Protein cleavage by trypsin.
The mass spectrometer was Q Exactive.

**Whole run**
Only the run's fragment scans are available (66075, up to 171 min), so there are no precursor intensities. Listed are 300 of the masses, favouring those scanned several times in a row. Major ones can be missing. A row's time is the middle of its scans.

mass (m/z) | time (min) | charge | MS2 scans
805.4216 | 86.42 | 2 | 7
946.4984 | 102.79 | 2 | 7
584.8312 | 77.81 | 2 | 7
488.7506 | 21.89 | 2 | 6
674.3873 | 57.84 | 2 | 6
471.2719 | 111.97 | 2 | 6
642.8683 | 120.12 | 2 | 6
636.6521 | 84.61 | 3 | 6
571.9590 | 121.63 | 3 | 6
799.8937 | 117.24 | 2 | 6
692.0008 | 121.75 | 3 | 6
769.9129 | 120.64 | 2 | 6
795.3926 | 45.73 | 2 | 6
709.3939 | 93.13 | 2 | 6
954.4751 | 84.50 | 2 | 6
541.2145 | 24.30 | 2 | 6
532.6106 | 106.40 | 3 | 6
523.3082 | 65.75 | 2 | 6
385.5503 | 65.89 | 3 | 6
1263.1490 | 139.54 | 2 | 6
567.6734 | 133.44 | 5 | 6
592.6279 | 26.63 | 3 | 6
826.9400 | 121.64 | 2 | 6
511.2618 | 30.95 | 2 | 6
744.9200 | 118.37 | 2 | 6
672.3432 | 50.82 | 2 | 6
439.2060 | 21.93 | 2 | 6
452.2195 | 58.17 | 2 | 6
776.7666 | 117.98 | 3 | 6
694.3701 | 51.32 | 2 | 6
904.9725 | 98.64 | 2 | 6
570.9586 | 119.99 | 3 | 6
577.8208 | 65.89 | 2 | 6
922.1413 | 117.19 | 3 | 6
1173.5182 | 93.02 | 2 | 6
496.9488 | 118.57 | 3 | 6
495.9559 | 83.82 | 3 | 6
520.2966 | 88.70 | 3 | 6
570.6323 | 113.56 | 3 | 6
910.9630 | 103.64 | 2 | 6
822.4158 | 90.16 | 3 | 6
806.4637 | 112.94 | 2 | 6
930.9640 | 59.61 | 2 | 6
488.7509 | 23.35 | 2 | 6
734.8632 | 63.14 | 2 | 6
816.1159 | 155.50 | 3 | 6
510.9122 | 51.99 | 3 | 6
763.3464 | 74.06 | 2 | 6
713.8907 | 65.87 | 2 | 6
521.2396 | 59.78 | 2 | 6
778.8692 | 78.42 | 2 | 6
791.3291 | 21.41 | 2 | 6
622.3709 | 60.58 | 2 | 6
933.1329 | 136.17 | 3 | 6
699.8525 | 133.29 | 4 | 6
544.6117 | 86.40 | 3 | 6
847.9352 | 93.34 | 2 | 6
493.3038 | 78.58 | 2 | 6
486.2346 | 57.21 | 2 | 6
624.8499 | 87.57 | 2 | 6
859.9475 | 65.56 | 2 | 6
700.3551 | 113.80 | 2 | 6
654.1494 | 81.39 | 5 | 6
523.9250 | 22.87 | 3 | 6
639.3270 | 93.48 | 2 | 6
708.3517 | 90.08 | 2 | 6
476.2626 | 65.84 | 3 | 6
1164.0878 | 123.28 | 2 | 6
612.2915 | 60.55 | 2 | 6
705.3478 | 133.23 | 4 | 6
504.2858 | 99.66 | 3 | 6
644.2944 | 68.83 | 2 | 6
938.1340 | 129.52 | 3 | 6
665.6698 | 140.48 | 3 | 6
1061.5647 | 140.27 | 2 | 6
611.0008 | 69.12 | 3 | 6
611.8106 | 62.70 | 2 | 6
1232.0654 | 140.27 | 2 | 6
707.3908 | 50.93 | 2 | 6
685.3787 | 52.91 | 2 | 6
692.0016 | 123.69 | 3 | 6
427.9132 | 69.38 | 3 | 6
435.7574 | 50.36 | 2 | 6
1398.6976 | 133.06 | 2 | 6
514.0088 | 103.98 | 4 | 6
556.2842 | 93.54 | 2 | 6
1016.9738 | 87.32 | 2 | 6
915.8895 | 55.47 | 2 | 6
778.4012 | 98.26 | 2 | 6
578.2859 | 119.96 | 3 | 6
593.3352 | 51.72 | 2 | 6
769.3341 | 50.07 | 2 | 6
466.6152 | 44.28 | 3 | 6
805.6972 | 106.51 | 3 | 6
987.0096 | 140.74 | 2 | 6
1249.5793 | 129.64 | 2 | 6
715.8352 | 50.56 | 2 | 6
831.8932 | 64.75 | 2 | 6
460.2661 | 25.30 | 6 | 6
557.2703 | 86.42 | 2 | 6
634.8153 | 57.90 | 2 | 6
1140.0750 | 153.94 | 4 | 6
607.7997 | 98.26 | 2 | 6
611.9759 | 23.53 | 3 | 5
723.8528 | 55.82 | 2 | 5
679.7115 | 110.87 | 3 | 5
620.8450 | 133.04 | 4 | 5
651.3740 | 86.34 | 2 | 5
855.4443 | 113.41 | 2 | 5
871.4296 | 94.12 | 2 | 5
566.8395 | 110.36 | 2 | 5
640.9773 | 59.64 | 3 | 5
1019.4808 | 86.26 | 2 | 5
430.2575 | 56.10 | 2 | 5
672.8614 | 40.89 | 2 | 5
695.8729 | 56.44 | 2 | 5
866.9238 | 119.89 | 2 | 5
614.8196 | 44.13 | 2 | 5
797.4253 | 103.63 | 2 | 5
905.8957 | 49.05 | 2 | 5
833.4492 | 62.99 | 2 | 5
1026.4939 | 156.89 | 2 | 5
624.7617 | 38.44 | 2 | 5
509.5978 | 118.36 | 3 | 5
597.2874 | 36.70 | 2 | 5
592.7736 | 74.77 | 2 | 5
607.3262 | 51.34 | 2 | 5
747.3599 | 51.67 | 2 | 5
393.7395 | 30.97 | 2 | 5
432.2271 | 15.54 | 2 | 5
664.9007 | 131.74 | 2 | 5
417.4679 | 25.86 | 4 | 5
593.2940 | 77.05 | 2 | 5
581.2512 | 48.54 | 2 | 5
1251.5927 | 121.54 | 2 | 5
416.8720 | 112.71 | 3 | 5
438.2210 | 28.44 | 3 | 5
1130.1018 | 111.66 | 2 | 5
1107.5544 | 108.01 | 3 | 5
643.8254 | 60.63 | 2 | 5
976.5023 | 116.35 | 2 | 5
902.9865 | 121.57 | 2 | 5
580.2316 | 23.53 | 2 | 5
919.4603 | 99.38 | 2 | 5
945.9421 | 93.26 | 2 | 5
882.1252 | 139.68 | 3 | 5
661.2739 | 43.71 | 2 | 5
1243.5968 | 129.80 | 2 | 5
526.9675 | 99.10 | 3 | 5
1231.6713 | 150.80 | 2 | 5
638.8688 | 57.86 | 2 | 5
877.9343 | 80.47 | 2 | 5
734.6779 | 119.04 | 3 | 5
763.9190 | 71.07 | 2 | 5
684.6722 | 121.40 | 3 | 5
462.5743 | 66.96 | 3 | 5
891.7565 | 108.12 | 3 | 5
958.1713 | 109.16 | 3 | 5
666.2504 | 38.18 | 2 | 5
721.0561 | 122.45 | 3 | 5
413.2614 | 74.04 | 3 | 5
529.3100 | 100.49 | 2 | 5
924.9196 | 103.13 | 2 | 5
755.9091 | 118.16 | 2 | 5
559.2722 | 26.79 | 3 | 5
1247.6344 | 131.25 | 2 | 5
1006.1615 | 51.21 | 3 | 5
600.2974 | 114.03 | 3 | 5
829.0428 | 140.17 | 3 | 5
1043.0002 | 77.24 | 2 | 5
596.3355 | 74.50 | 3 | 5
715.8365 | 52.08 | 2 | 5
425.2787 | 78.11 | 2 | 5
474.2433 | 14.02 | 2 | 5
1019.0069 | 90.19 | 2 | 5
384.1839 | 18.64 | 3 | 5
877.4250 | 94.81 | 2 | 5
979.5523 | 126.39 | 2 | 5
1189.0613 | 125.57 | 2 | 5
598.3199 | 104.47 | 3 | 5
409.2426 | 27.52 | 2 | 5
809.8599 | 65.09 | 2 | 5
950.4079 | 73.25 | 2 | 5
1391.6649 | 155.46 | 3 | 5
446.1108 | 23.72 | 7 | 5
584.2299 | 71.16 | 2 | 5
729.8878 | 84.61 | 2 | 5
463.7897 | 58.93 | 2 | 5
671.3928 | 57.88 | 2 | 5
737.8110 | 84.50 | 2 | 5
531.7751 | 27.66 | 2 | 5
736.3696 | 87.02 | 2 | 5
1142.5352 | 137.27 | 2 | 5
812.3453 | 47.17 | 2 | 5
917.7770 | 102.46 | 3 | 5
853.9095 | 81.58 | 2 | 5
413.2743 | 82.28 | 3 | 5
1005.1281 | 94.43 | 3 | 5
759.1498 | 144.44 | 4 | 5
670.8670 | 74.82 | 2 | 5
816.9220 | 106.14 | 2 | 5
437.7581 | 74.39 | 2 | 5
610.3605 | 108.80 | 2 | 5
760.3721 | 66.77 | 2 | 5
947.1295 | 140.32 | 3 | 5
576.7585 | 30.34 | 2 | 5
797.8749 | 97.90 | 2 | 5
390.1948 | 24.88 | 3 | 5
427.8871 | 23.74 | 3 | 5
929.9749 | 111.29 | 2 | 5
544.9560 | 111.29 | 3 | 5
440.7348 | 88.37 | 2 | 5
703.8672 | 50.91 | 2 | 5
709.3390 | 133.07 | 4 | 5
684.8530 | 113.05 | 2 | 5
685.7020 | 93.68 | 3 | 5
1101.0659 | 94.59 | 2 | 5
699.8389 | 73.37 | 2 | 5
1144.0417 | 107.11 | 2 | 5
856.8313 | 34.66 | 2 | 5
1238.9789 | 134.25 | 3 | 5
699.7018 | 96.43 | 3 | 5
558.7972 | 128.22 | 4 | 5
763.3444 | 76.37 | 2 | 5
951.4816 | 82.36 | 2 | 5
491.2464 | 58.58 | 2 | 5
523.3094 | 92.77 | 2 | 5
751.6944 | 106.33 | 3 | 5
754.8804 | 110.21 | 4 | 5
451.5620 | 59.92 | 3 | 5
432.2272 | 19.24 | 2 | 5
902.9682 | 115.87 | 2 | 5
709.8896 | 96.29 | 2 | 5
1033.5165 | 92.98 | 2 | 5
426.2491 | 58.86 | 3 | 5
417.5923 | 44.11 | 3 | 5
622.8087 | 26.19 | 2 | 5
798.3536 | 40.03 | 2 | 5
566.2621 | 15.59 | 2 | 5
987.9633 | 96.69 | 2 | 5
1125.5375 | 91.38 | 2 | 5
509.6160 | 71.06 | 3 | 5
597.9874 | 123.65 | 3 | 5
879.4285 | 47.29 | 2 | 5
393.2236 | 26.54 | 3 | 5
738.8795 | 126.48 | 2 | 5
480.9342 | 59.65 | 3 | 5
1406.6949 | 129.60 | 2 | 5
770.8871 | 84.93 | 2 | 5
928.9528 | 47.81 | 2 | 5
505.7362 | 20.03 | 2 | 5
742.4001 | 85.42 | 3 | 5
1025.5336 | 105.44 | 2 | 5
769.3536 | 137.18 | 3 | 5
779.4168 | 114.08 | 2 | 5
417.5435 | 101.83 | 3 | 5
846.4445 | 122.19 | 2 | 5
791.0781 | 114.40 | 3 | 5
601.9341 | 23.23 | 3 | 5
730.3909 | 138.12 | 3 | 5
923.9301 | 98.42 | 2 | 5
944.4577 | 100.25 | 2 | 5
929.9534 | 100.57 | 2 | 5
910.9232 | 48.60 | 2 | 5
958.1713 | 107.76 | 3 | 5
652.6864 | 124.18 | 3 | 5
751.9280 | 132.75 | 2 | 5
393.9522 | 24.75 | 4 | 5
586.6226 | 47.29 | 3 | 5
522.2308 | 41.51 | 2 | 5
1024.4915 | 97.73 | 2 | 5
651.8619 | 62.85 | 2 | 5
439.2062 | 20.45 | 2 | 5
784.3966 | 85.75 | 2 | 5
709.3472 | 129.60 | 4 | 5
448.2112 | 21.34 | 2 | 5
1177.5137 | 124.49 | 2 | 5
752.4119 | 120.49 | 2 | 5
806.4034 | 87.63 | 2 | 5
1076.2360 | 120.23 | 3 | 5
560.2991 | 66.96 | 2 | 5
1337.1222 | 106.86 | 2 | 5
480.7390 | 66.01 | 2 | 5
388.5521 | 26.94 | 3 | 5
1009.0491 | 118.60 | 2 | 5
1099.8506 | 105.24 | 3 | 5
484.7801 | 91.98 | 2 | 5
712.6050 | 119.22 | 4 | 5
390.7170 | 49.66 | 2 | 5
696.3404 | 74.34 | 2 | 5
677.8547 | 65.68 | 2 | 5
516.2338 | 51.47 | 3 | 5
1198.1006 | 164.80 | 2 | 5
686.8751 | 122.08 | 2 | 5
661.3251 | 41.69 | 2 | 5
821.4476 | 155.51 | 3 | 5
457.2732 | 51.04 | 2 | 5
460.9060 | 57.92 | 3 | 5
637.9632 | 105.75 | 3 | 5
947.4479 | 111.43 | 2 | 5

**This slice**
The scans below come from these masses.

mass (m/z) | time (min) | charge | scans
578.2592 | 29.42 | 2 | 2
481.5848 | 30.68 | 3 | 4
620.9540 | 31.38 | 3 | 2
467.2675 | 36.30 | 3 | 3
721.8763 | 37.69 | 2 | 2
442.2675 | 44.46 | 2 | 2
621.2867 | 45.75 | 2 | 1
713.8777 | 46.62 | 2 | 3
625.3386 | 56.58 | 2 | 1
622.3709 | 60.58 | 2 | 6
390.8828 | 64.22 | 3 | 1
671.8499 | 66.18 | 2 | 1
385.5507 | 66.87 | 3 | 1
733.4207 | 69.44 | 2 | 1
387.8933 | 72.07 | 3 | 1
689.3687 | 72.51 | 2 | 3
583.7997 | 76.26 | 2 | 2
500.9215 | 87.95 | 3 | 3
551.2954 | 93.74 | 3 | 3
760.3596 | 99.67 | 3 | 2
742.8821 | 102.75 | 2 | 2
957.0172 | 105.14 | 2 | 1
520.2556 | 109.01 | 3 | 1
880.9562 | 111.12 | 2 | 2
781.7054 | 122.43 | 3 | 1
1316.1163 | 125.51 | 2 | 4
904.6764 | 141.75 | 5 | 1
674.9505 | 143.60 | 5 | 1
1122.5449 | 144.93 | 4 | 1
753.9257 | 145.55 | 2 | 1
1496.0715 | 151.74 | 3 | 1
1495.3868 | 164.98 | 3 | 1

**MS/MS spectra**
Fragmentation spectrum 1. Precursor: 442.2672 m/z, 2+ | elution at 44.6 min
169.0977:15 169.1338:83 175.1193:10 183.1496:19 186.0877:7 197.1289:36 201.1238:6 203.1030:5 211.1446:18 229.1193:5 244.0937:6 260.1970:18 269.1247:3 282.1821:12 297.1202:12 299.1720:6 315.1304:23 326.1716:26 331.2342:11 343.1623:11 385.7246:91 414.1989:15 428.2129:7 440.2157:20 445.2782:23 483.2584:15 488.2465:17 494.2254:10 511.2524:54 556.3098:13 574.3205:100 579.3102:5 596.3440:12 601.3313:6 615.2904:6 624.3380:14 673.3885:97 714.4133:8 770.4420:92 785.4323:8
What each peak is: 169.13 internal-PV-CO, 183.15 a2, 186.09 internal-NA, 197.13 internal-PV, 201.12 internal-VE-CO, 211.14 b2, 229.12 internal-VE, 244.09 internal-EN, 260.20 y2, 297.12 internal-ENA-H2O, 299.17 internal-NAL, 315.13 internal-ENA, 326.17 internal-PVE, 331.23 y3, 343.16 internal-VEN, 385.72 y7 2+, 414.20 internal-VENA, 428.21 internal-ENAL, 440.22 internal-PVEN, 445.28 y4, 511.25 internal-PVENA, 556.31 y5-H2O, 574.32 y5, 596.34 a6, 624.34 b6, 673.39 y6, 770.44 y7
Possible peptides:
1. IPVENALK: secure

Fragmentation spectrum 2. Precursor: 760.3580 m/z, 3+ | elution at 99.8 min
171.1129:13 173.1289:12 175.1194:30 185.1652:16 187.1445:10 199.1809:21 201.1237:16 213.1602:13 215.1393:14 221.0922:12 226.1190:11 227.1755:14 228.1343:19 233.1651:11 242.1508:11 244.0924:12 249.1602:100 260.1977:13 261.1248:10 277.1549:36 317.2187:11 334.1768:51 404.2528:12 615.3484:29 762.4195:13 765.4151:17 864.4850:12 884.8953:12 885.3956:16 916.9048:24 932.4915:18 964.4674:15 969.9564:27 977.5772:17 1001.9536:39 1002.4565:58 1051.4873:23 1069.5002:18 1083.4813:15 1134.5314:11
What each peak is: 171.11 internal-GL, 221.09 internal-YG, 228.13 internal-GLG, 242.15 internal-IQ, 249.16 a2, 260.20 y2, 277.15 b2, 317.22 y3, 334.18 b3, 404.25 y4, 615.35 y6, 762.42 y7, 916.90 y17 2+, 969.96 y19-CH4SO 2+, 1001.95 y19 2+, 1002.46 y19 2+ 13C, 1051.49 y9, 1083.48 y20 2+, 1134.53 y10-CH4SO
Possible peptides:
1. IYGLGGIQAGEM(ox)C(cam)EFPNSGIK with a sodium ion in place of a proton (+21.982 Da); the site is not settled: probable

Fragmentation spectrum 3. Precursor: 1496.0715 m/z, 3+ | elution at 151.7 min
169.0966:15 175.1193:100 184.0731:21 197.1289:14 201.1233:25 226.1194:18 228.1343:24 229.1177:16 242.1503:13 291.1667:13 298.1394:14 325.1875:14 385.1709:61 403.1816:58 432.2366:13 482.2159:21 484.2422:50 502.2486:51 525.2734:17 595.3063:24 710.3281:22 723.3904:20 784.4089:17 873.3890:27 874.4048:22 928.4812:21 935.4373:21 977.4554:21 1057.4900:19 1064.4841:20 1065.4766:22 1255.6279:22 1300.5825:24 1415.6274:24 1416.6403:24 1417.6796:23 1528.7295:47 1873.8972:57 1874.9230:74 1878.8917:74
What each peak is: 169.10 b2-H2O, 175.12 y1, 201.12 internal-TV, 229.12 internal-VE, 242.15 internal-QL, 385.17 b4-H2O, 403.18 b4, 482.22 y3, 484.24 b5-H2O, 502.25 b5, 595.31 y4, 710.33 y5, 873.39 y6, 1300.58 y10, 1415.63 y11, 1416.64 y11 13C, 1528.73 y12, 1873.90 y15, 1878.89 b34-H2O 2+
Possible peptides:
1. VSDTVVEPYNATLSVHQLVENADEVM(ox)VIDNEALYDIC(cam)FR picked at isotope +2: uncertain
2. VSDTVVEPYNATLSVH(ox)QLVENADEVMVIDNEALYDIC(cam)FR picked at isotope +2: outside chance
3. VSDTVVEPYN(deam)ATLSVHQLVENADEVM(ox)VIDNEALYDIC(cam)FR picked at isotope +1: outside chance
4. VSDTVVEPYNATLSVHQLVEN(deam)ADEVM(ox)VIDNEALYDIC(cam)FR picked at isotope +1: outside chance

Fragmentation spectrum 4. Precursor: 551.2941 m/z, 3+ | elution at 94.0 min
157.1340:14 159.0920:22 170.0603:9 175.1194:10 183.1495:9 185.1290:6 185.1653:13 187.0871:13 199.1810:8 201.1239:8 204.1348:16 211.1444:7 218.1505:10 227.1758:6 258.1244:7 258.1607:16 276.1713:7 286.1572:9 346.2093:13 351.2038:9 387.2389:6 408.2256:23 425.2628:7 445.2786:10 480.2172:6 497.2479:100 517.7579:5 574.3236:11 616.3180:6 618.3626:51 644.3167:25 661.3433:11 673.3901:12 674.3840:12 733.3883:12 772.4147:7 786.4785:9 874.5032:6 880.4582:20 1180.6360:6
What each peak is: 183.15 internal-PL-CO, 204.13 y2, 211.14 internal-PL, 276.17 internal-FK, 351.20 y3, 408.23 y4, 480.22 b5-NH3, 497.25 b5, 517.76 b9 2+, 616.32 a6, 618.36 y6, 644.32 b6, 733.39 y7, 772.41 b7, 880.46 y8
Possible peptides:
1. RAPGDFKFDPLGFGK: secure

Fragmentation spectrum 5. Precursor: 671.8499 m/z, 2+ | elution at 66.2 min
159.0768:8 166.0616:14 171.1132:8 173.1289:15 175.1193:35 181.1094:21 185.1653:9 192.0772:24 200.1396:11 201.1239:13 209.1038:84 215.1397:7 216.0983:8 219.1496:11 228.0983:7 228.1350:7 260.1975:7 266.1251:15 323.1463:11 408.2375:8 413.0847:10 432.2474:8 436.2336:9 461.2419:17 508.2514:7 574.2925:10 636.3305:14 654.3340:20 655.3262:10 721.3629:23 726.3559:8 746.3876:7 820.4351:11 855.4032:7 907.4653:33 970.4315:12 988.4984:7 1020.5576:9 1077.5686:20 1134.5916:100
What each peak is: 171.11 internal-GL, 173.13 internal-LS-CO, 175.12 y1, 181.11 a2, 201.12 internal-LS, 209.10 b2, 228.14 internal-GGL, 266.13 b3, 323.15 b4, 408.24 a5, 436.23 b5, 574.29 y6, 636.33 y13 2+, 721.36 y7, 820.44 y8, 907.47 y9, 1020.56 y10, 1077.57 y11, 1134.59 y12
Possible peptides:
1. AHGGLSVFGGVGER: secure

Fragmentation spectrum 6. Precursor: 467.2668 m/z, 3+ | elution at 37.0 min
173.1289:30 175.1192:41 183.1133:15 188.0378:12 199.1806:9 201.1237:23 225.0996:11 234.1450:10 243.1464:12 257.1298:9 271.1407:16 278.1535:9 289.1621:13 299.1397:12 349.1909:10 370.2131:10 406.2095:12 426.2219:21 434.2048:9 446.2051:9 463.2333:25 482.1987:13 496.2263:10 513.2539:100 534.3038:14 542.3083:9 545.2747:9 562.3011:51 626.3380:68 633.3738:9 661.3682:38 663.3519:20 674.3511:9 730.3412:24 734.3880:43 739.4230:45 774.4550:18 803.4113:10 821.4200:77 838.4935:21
What each peak is: 173.13 internal-IS-CO, 175.12 y1, 183.11 internal-IS-H2O, 201.12 internal-IS, 225.10 internal-SH, 257.13 y4 2+, 271.14 internal-GGGV, 289.16 y2, 349.19 b3, 370.21 y6 2+, 406.21 b4, 426.22 y3, 446.21 b5-NH3, 463.23 b5, 496.23 y4-NH3, 513.25 y4, 534.30 a6, 545.27 b6-NH3, 562.30 b6, 626.34 y5, 633.37 a7, 661.37 b7, 739.42 y6, 774.46 b8, 838.49 y7
Possible peptides:
1. KYGGGVVLISHNR: secure

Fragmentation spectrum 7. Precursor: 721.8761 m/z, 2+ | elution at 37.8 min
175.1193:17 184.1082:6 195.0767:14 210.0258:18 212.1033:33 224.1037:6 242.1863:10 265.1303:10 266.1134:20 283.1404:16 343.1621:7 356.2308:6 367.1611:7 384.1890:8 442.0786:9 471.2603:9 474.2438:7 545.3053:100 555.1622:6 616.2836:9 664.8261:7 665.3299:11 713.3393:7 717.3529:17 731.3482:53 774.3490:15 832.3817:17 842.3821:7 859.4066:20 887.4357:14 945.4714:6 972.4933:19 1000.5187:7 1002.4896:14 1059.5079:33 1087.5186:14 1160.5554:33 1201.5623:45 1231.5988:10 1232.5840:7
What each peak is: 175.12 y1, 242.19 b2, 343.16 internal-NDI, 356.23 b3, 471.26 b4, 616.28 y4-H2O, 665.33 y10 2+, 713.34 y5-H2O, 731.35 y5, 842.38 y6-NH3, 859.41 y6, 972.49 y7, 1087.52 y8, 1201.56 y9
Possible peptides:
1. IKNDIQPW(ox)QER: uncertain
2. IKNDIQP(ox)WQER: outside chance
These differ only in where the modification sits.

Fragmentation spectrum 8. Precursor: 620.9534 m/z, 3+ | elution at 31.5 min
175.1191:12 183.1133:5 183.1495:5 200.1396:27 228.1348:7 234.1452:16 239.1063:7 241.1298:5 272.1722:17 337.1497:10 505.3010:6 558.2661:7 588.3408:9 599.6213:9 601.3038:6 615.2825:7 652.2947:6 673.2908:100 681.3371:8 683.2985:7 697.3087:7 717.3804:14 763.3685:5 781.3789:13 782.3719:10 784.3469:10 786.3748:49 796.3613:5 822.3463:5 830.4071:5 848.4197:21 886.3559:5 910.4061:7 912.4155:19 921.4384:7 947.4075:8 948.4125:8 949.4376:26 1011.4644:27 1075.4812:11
What each peak is: 234.15 y2, 241.13 b2-NH3, 337.15 b6 2+, 505.30 y4, 558.27 b5, 599.62 parent-CH4SO 3+, 615.28 parent-NH3 3+, 652.29 y10 2+, 673.29 b6, 717.38 y6-CH4SO, 763.37 y6-H2O, 781.38 y6, 786.37 b7, 848.42 y7-CH4SO, 912.42 y7, 921.44 a8, 949.44 b8, 1075.48 y8
Possible peptides:
1. TREGNDLYMEM(ox)KE(me)SK: uncertain
2. TREGNDLYMEM(ox)K(me)ESK: outside chance
3. TREGNDLYME(me)M(ox)KESK: outside chance
These differ only in where the modification sits.

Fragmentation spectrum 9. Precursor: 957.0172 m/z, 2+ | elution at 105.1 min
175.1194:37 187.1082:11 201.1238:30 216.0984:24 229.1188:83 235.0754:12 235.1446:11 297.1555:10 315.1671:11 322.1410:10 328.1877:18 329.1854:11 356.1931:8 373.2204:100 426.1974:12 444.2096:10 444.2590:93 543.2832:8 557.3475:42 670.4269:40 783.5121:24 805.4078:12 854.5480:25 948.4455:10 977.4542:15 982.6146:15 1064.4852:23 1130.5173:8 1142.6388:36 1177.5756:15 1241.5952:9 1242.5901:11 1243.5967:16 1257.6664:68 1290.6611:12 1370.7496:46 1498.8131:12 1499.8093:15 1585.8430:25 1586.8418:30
What each peak is: 175.12 y1, 201.12 a2, 229.12 b2, 356.19 y3-NH3, 373.22 y3, 444.26 y4, 557.35 y5, 670.43 y6, 783.51 y7, 854.55 y8, 982.61 y9, 1130.52 b10, 1243.60 b11
Possible peptides:
1. IDLNEKDCQALLLAPTR: secure

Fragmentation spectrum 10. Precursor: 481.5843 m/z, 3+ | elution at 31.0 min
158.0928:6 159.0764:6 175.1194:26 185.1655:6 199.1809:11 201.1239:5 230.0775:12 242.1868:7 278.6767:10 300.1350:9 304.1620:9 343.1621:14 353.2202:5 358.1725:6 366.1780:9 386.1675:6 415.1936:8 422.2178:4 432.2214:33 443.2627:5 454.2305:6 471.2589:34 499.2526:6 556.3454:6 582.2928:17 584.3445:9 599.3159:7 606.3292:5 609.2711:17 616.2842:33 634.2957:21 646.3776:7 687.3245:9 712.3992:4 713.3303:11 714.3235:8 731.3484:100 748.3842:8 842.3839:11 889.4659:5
What each peak is: 158.09 y1-NH3, 175.12 y1, 230.08 internal-ND, 242.19 b2, 300.14 internal-PW(ox), 304.16 y2, 343.16 internal-NDI, 358.17 internal-KND, 366.18 y5 2+, 415.19 y3-NH3, 432.22 y3, 443.26 a4, 454.23 b4-NH3, 471.26 b4, 556.35 a5, 584.34 b5, 616.28 y4-H2O, 634.30 y4, 712.40 b6, 714.32 y5-NH3, 731.35 y5, 842.38 y6-NH3
Possible peptides:
1. IKNDIQPW(ox)QER: favoured

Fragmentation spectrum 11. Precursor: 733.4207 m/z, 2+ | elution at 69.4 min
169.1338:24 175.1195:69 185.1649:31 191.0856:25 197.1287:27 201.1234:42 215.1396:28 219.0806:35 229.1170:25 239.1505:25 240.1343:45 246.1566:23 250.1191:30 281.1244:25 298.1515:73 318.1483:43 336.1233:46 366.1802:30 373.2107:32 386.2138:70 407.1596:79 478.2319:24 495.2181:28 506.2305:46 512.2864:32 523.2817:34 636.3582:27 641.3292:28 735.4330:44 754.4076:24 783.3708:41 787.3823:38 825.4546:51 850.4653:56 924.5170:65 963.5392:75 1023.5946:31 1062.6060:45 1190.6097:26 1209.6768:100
What each peak is: 175.12 y1, 239.15 b2-H2O, 240.13 b2-NH3, 386.21 y3, 523.28 y4, 636.36 y5, 735.43 y6, 850.47 y7, 963.54 y8, 1062.61 y9, 1209.68 y10
Possible peptides:
1. KQFVIDVLHPNR: secure

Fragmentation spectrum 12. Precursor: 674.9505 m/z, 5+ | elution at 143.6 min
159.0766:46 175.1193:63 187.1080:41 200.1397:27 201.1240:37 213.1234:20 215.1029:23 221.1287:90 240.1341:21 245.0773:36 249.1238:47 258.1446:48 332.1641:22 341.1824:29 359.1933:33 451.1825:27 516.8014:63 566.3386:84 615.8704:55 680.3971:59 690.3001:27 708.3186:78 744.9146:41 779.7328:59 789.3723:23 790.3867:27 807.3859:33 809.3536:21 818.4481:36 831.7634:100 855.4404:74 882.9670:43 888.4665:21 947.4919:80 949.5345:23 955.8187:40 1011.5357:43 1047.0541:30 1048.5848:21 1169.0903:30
What each peak is: 159.08 b2, 175.12 y1, 187.11 internal-VS, 200.14 internal-AK, 201.12 internal-VT, 215.10 internal-DV, 221.13 internal-TF-CO, 240.13 b3-H2O, 245.08 internal-DE, 249.12 internal-TF, 258.14 b3, 341.18 b4-H2O, 359.19 b4, 451.18 internal-TFSD, 516.80 y8 2+, 566.34 y9 2+, 615.87 y10 2+, 680.40 y11 2+, 690.30 b7-H2O, 708.32 b7, 744.91 y12 2+, 779.73 y19 3+, 789.37 b8-H2O, 807.39 b8, 818.45 y13 2+, 831.76 y21 3+, 855.44 y22 3+, 882.97 y14 2+, 888.47 y23 3+, 947.49 y15 2+, 955.82 y25 3+, 1011.54 y16 2+, 1047.05 y17 2+, 1169.09 y19 2+
Possible peptides:
1. TGVTFSDVAGVDEAKEEFEEVVSFLKRPER: secure

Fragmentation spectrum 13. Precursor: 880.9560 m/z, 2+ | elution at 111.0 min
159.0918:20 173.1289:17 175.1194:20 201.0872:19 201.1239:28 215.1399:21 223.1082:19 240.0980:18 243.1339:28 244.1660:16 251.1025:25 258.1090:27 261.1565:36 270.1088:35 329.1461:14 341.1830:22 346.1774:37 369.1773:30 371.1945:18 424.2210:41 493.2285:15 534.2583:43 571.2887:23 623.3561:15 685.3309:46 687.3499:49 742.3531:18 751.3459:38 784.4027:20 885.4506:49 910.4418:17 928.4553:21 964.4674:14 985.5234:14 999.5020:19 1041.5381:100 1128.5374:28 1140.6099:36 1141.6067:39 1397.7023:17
What each peak is: 173.13 internal-SI-CO, 201.12 internal-SI, 215.14 internal-IE-CO, 223.11 a2, 240.10 internal-EQ-H2O, 243.13 internal-IE, 251.10 b2, 258.11 internal-EQ, 261.16 y3, 346.18 b3-H2O, 371.19 internal-IEQ, 424.22 y4, 493.23 b4, 571.29 y5, 685.33 y6, 784.40 y7, 885.45 y8, 1041.54 y10, 1140.61 y11, 1141.61 y11 13C, 1397.70 y13
Possible peptides:
1. YSIEQVGVTVNFYGGK: secure

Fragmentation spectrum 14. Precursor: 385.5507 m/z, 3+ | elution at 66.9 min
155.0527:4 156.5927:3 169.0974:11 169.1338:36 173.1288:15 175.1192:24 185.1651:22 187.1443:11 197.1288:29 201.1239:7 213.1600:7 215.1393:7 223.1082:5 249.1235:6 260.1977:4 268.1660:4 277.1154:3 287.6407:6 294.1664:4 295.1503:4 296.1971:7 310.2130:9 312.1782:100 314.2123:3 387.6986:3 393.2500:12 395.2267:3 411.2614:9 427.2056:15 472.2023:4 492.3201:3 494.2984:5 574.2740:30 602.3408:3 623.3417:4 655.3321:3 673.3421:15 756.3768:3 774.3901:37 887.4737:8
What each peak is: 156.59 y2 2+, 169.10 b2, 169.13 internal-PV-CO, 173.13 internal-TV-CO, 175.12 y1, 185.17 internal-VI-CO, 187.14 internal-IT-CO, 197.13 internal-PV, 201.12 internal-TV, 213.16 internal-VI, 215.14 internal-IT, 268.17 b3, 287.64 y4 2+, 294.17 y2-H2O, 295.15 y2-NH3, 310.21 internal-PVI, 312.18 y2, 387.70 y6 2+, 411.26 internal-PVIT, 427.21 y3, 574.27 y4, 655.33 y5-H2O, 673.34 y5, 756.38 y6-H2O, 774.39 y6, 887.47 y7
Possible peptides:
1. APVITVFDHR: secure

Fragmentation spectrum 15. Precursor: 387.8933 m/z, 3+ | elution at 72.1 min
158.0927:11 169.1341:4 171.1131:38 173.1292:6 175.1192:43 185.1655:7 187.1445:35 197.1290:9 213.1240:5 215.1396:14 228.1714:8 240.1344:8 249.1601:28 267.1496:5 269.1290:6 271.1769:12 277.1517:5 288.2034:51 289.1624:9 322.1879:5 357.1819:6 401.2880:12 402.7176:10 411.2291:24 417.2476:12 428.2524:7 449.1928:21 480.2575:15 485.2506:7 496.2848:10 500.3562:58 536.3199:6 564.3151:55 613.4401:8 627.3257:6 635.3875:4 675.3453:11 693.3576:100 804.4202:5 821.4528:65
What each peak is: 158.09 y1-NH3, 171.11 b2, 175.12 y1, 228.17 internal-VK, 271.18 y2-NH3, 288.20 y2, 402.72 y6-NH3 2+, 411.23 y6 2+, 417.25 y3, 428.25 internal-AVKE, 496.28 y8 2+, 564.32 y4, 675.35 y5-H2O, 693.36 y5, 804.42 y6-NH3, 821.45 y6
Possible peptides:
1. GLAVKEFELR: secure

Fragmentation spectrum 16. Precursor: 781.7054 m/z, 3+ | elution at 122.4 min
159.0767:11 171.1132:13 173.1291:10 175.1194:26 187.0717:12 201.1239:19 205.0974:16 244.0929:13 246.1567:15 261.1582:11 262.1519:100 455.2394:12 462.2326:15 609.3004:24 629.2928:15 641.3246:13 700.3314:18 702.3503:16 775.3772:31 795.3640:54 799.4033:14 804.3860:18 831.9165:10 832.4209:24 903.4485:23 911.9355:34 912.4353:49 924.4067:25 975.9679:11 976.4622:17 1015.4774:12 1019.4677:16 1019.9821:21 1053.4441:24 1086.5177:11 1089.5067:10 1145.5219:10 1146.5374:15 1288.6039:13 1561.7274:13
What each peak is: 175.12 y1, 205.10 b2, 262.15 y2, 775.38 y12 2+, 831.92 y13 2+, 911.94 y14 2+, 912.44 y14 2+ 13C, 975.97 y15 2+, 976.46 y15 2+ 13C, 1053.44 b9-NH3, 1089.51 y18-H2O 2+
Possible peptides:
1. FGTSQC(cam)IFEYVYFARPDSR: probable
Likely co-fragmented peptide: AFVHWYVGEGM(ox)EEGEFSEAR/3 at m/z 782.68, with 246.16 y2, 455.24 b4, 462.23 y4, 609.30 y5, 641.32 b5, 795.36 y7, 804.39 b6, 903.45 b7, 924.41 y8, 1146.54 b10

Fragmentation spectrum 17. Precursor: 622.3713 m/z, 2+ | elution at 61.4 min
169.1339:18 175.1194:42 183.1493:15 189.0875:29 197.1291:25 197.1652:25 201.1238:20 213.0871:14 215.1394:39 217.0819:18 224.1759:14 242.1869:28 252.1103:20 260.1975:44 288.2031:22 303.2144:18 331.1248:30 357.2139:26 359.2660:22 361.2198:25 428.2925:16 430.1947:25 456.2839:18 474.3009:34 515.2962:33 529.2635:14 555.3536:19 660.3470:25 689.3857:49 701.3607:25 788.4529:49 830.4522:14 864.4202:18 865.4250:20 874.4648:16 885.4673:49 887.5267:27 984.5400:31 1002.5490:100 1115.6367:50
What each peak is: 201.12 internal-VT, 224.18 b2-H2O, 242.19 b2, 260.20 y2, 331.12 internal-TND, 357.21 b3, 359.27 y3, 430.19 internal-VTND, 456.28 b4, 555.35 b5, 689.39 y6, 788.45 y7, 885.47 b8, 887.53 y8, 984.54 b9, 1002.55 y9, 1115.64 y10
Possible peptides:
1. KLDVVTNDVLK: secure

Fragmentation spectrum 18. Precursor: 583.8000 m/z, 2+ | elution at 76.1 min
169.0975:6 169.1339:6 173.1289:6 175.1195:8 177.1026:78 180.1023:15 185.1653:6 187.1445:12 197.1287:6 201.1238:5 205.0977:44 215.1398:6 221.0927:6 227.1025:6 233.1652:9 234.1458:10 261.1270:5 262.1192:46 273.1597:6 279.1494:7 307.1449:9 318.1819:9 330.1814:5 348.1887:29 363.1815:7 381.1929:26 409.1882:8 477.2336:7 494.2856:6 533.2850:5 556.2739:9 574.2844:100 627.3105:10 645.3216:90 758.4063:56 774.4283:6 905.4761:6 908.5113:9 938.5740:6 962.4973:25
What each peak is: nothing assigned
Possible peptides: unassigned

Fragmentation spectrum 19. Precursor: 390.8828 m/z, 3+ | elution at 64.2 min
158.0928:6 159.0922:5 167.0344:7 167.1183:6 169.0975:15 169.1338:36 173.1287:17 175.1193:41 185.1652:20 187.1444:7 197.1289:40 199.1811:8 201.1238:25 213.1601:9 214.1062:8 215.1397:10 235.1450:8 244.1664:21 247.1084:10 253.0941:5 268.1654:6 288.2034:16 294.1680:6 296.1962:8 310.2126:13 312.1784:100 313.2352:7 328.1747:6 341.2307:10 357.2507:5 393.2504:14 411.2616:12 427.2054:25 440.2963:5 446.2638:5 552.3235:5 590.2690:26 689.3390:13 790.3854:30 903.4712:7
What each peak is: nothing assigned
Possible peptides: unidentified

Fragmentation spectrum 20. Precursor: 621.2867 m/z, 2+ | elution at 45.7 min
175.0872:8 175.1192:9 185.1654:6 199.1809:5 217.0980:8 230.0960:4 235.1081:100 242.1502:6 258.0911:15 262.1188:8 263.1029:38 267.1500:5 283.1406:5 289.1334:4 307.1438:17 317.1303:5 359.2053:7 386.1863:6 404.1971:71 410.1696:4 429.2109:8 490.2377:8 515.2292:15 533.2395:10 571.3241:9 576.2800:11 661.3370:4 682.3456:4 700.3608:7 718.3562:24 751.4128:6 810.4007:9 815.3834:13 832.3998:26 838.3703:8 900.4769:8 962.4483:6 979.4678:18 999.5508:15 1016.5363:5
What each peak is: 230.10 internal-PC(cam)-CO, 235.11 a2, 258.09 internal-PC(cam), 262.12 internal-FN, 263.10 b2, 289.13 y2-H2O, 307.14 y2, 386.19 y3-H2O, 404.20 y3, 410.17 b3, 429.21 internal-NGKE, 490.24 y8 2+, 515.23 y4-H2O, 533.24 y4, 661.34 y5, 718.36 y6, 832.40 y7, 838.37 b7, 962.45 y8-NH3, 979.47 y8
Possible peptides:
1. DFFNGKEPC(cam)K: secure

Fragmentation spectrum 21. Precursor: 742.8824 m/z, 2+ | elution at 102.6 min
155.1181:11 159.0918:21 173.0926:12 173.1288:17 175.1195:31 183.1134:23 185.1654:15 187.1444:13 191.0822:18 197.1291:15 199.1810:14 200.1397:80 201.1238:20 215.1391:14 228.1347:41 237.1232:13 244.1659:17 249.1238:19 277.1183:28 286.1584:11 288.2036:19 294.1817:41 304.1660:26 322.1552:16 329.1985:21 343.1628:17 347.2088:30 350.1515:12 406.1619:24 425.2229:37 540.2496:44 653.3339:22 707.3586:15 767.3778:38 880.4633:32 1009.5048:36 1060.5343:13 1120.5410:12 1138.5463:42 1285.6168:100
What each peak is: 183.11 b2-NH3, 200.14 b2, 228.13 internal-IN, 249.12 internal-FE-CO, 277.12 internal-FE, 294.18 y2, 329.20 b3-H2O, 347.21 b3, 406.16 internal-FEE, 653.33 y5, 707.36 y11 2+, 767.38 y6, 880.46 y7, 1009.50 y8, 1120.54 y9-H2O, 1138.55 y9, 1285.62 y10
Possible peptides:
1. AKFEEINMDLFK: secure

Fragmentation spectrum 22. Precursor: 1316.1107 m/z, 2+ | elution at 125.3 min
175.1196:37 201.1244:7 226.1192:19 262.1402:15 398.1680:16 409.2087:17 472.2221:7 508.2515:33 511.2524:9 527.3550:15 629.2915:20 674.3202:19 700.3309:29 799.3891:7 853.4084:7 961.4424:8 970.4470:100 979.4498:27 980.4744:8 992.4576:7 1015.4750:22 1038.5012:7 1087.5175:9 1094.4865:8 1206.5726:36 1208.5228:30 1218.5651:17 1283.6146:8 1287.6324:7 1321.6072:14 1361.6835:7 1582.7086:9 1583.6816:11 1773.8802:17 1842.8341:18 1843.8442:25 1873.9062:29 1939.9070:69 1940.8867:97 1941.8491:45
What each peak is: 175.12 y1, 472.22 internal-PPYN, 508.25 y4, 511.25 b6-H2O, 674.32 b7-H2O, 961.44 y9-H2O, 970.45 y17 2+, 979.45 y9, 1094.49 y10, 1208.52 y11, 1321.61 y12, 1582.71 y14, 1842.83 y16, 1843.84 y16 13C
Possible peptides:
1. LGTEGAYPPYNFLNDAGEVDGFER: probable

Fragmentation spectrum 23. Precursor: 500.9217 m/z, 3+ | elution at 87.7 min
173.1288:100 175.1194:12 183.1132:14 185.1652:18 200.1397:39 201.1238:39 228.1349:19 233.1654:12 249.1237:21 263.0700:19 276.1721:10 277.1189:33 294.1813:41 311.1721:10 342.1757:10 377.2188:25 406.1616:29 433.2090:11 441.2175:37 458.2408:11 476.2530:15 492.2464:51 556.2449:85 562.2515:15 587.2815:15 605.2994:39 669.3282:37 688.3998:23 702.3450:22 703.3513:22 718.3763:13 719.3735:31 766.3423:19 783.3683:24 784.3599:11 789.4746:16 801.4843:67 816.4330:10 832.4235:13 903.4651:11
Relative to scan 21, this peptide measures about 15.99 Da heavier. Shared peaks include that scan's b2 and y2. Moved by the same mass: scan 21's y5 to 669.33, y6 to 783.37.
What each peak is: 183.11 b2-NH3, 200.14 b2, 276.17 y2-H2O, 294.18 y2, 406.16 internal-FEE, 458.24 b4-H2O, 476.25 b4, 587.28 b5-H2O, 605.30 b5, 669.33 y5, 718.38 b6, 719.37 y6-CH4SO, 766.34 y6-NH3, 783.37 y6, 832.42 b7
Possible peptides:
1. AKFEEINM(ox)DLFK: secure

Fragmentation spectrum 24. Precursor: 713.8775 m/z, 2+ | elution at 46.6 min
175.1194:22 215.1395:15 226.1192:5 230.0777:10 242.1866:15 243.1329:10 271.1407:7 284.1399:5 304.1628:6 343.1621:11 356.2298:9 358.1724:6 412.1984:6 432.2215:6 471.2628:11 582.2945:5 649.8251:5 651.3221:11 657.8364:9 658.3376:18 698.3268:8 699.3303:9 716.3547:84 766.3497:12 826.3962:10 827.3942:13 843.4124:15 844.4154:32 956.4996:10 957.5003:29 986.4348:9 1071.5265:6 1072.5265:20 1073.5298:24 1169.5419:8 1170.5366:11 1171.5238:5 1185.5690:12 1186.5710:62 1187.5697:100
What each peak is: 175.12 y1, 242.19 b2, 304.16 y2, 356.23 b3, 432.22 y3, 471.26 b4, 698.33 y5-NH3, 843.41 y6, 956.50 y7, 1071.53 y8, 1185.57 y9
Possible peptides:
1. IKNDIQPWQER: secure

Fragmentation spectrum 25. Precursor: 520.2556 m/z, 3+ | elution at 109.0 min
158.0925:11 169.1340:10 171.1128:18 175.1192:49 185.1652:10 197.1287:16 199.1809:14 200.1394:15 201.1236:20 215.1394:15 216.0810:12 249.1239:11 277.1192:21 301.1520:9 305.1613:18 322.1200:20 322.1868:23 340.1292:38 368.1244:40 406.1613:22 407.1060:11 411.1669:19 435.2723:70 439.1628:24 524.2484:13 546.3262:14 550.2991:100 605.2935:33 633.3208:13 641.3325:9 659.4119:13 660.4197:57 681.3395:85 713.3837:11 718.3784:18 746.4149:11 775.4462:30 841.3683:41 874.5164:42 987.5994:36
What each peak is: 158.09 y1-NH3, 175.12 y1, 200.14 b2, 249.12 internal-FE-CO, 277.12 internal-FE, 305.16 y2-NH3, 322.19 y2, 406.16 internal-FEE, 407.11 internal-C(cam)MD, 435.27 y3, 550.30 y4, 605.29 b5, 681.34 y5, 718.38 b6, 841.37 y6
Possible peptides:
1. AKFEELC(cam)MDLFR: secure

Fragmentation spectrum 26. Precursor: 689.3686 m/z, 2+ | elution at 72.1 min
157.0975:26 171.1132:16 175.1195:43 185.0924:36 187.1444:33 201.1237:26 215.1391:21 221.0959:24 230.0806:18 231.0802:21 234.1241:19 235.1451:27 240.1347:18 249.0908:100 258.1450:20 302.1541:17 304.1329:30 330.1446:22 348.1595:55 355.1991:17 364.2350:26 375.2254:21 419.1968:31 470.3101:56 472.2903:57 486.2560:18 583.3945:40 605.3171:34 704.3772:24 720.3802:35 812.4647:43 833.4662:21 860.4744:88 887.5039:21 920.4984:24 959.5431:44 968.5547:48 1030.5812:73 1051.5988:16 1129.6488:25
What each peak is: 175.12 y1, 235.15 a2, 470.31 y4, 583.39 y5, 812.46 y7, 968.55 y9, 1051.60 y10-CH4SO
Possible peptides:
1. VYM(ox)GVNDIPVVR: probable

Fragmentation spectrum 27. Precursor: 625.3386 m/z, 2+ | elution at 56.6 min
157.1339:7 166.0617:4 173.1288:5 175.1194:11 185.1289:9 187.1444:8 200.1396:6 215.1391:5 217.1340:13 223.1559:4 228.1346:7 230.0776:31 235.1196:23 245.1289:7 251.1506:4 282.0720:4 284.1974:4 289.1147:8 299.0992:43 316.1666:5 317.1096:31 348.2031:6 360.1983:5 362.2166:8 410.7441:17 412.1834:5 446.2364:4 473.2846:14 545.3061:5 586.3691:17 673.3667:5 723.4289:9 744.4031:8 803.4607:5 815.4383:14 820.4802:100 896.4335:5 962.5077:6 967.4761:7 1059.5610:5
What each peak is: 175.12 y1, 223.16 internal-HI-CO, 230.08 b2, 235.12 internal-PH, 251.15 internal-HI, 289.11 a3, 299.10 b3-H2O, 317.11 b3, 348.20 internal-IPH, 360.20 y3, 362.22 y6 2+, 410.74 y7 2+, 412.18 b4-H2O, 473.28 y4, 586.37 y5, 723.43 y6, 803.46 y7-NH3, 820.48 y7
Possible peptides:
1. DNSIPHIIQGR: secure

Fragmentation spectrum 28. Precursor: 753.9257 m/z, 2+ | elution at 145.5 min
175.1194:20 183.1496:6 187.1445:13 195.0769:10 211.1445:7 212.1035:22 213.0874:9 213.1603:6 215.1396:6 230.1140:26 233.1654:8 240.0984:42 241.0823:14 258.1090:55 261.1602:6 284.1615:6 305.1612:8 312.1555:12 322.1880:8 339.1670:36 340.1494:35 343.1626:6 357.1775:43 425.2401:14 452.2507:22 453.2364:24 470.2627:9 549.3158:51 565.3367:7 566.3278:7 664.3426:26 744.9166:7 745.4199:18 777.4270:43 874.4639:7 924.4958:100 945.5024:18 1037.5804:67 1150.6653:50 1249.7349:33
What each peak is: 175.12 y1, 213.16 internal-VL, 230.11 a2, 233.17 internal-LF-CO, 240.10 b2-H2O, 241.08 b2-NH3, 258.11 b2, 261.16 internal-LF, 305.16 y2-NH3, 322.19 y2, 339.17 b3-H2O, 340.15 b3-NH3, 343.16 internal-IDN, 357.18 b3, 452.25 b4-H2O, 453.24 b4-NH3, 470.26 b4, 549.32 y4, 565.34 b5-H2O, 664.34 y5, 744.92 parent-H2O 2+, 777.43 y6, 924.50 y7, 1037.58 y8, 1150.67 y9, 1249.73 y10
Possible peptides:
1. QEVLLFIDNIFR: secure

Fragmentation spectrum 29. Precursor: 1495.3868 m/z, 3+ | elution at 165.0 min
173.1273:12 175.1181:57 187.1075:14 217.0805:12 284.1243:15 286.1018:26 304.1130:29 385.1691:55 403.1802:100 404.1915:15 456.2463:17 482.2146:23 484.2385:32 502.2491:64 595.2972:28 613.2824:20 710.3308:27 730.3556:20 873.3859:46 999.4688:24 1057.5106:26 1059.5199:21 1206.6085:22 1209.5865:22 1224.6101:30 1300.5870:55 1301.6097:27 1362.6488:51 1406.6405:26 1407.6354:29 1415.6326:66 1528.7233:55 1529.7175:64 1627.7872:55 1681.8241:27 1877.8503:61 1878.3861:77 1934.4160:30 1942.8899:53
What each peak is: 175.12 y1, 187.11 b2, 217.08 internal-DT, 284.12 b3-H2O, 286.10 internal-SDT-H2O, 304.11 internal-SDT, 385.17 b4-H2O, 403.18 b4, 456.25 internal-LVEN, 482.21 y3, 484.24 b5-H2O, 502.25 b5, 595.30 y4, 710.33 y5, 730.36 b7, 873.39 y6, 1057.51 y8, 1300.59 y10, 1415.63 y11, 1528.72 y12, 1529.72 y12 13C, 1627.79 y13, 1681.82 y29-H2O 2+
Possible peptides:
1. VSDTVVEPYNATLSVHQLVENADEVM(ox)VIDNEALYDIC(cam)FR: probable

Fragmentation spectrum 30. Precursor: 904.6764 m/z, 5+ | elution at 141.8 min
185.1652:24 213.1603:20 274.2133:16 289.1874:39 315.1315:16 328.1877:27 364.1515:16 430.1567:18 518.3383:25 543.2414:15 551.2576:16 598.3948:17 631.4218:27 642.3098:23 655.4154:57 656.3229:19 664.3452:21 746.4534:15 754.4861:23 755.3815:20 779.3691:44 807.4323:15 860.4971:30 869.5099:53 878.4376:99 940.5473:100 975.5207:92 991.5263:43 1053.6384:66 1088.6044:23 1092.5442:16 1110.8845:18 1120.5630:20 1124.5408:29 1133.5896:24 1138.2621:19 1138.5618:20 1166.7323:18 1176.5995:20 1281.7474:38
What each peak is: nothing assigned
Possible peptides: unassigned

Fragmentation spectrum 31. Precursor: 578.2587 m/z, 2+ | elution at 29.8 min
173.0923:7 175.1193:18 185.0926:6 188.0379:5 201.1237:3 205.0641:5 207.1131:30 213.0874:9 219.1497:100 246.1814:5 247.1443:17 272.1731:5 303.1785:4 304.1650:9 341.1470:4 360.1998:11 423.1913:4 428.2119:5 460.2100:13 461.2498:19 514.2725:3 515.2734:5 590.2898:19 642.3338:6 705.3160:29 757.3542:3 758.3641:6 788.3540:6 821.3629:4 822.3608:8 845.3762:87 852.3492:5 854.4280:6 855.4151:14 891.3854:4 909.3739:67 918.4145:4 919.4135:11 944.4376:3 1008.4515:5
What each peak is: 175.12 y1, 205.06 internal-GM(ox), 219.15 a2, 247.14 b2, 303.18 y2, 304.17 b3, 360.20 y3, 461.25 y4, 590.29 y5, 705.32 y6, 788.35 y7-CH4SO, 845.38 y8-CH4SO, 852.35 y7, 909.37 y8, 944.44 y9-CH4SO, 1008.45 y9
Possible peptides:
1. FVGM(ox)DETGQR: secure

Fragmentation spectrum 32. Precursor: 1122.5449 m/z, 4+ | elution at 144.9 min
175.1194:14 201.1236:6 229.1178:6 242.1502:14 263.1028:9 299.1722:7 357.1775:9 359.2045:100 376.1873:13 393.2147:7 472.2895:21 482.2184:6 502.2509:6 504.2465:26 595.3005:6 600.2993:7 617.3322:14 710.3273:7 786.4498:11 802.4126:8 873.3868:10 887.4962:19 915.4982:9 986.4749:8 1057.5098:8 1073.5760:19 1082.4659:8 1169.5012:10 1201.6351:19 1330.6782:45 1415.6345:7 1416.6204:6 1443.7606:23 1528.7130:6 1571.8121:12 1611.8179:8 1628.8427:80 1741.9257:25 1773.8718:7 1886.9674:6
What each peak is: 175.12 y1, 482.22 y3, 502.25 b5, 595.30 y4, 710.33 y5, 873.39 y6, 986.47 y7, 1057.51 y8, 1415.63 y11, 1528.71 y12
Possible peptides:
1. VSDTVVEPYNATLSVHQLVENADEVM(ox)VIDNEALYDIC(cam)FR picked at isotope +3: outside chance
2. VSDTVVEPYNATLSVHQLVEN(deam)ADEVM(ox)VIDNEALYDIC(cam)FR picked at isotope +2: outside chance
3. VSDTVVEPYN(deam)ATLSVHQLVENADEVM(ox)VIDNEALYDIC(cam)FR picked at isotope +2: outside chance
4. VSDTVVEPYNATLSVH(ox)QLVENADEVMVIDNEALYDIC(cam)FR picked at isotope +3: outside chance

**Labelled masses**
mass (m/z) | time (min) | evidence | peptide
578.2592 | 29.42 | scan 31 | FVGM(ox)DETGQR
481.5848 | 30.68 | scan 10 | IKNDIQPW(ox)QER (uncertain)
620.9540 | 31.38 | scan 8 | TREGNDLYMEM(ox)KE(me)SK (site uncertain)
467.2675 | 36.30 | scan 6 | KYGGGVVLISHNR
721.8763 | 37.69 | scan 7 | IKNDIQPW(ox)QER (uncertain)
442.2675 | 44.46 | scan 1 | IPVENALK
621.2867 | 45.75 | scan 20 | DFFNGKEPC(cam)K
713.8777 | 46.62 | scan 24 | IKNDIQPWQER
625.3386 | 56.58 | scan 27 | DNSIPHIIQGR
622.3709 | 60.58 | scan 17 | KLDVVTNDVLK
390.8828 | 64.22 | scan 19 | unlabelled
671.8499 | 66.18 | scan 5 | AHGGLSVFGGVGER
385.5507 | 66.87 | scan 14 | APVITVFDHR
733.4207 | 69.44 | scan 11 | KQFVIDVLHPNR
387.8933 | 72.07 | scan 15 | GLAVKEFELR
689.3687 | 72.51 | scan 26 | VYM(ox)GVNDIPVVR
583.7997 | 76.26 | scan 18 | unlabelled
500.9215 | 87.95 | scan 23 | AKFEEINM(ox)DLFK
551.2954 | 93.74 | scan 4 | RAPGDFKFDPLGFGK
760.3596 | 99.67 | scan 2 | IYGLGGIQAGEM(ox)C(cam)EFPNSGIK + a sodium ion in place of a proton (+21.982 Da) (site open)
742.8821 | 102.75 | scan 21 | AKFEEINMDLFK
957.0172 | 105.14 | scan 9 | IDLNEKDCQALLLAPTR
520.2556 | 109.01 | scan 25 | AKFEELC(cam)MDLFR
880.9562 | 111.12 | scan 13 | YSIEQVGVTVNFYGGK
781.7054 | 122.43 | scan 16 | FGTSQC(cam)IFEYVYFARPDSR
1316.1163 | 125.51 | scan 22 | LGTEGAYPPYNFLNDAGEVDGFER
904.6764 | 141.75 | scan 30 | unlabelled
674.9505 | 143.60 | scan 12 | TGVTFSDVAGVDEAKEEFEEVVSFLKRPER
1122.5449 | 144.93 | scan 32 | VSDTVVEPYNATLSVHQLVENADEVM(ox)VIDNEALYDIC(cam)FR picked at isotope +3 (only a guess)
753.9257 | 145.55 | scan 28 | QEVLLFIDNIFR
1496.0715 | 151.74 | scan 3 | VSDTVVEPYNATLSVHQLVENADEVM(ox)VIDNEALYDIC(cam)FR picked at isotope +2 (modification uncertain)
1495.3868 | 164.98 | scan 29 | VSDTVVEPYNATLSVHQLVENADEVM(ox)VIDNEALYDIC(cam)FR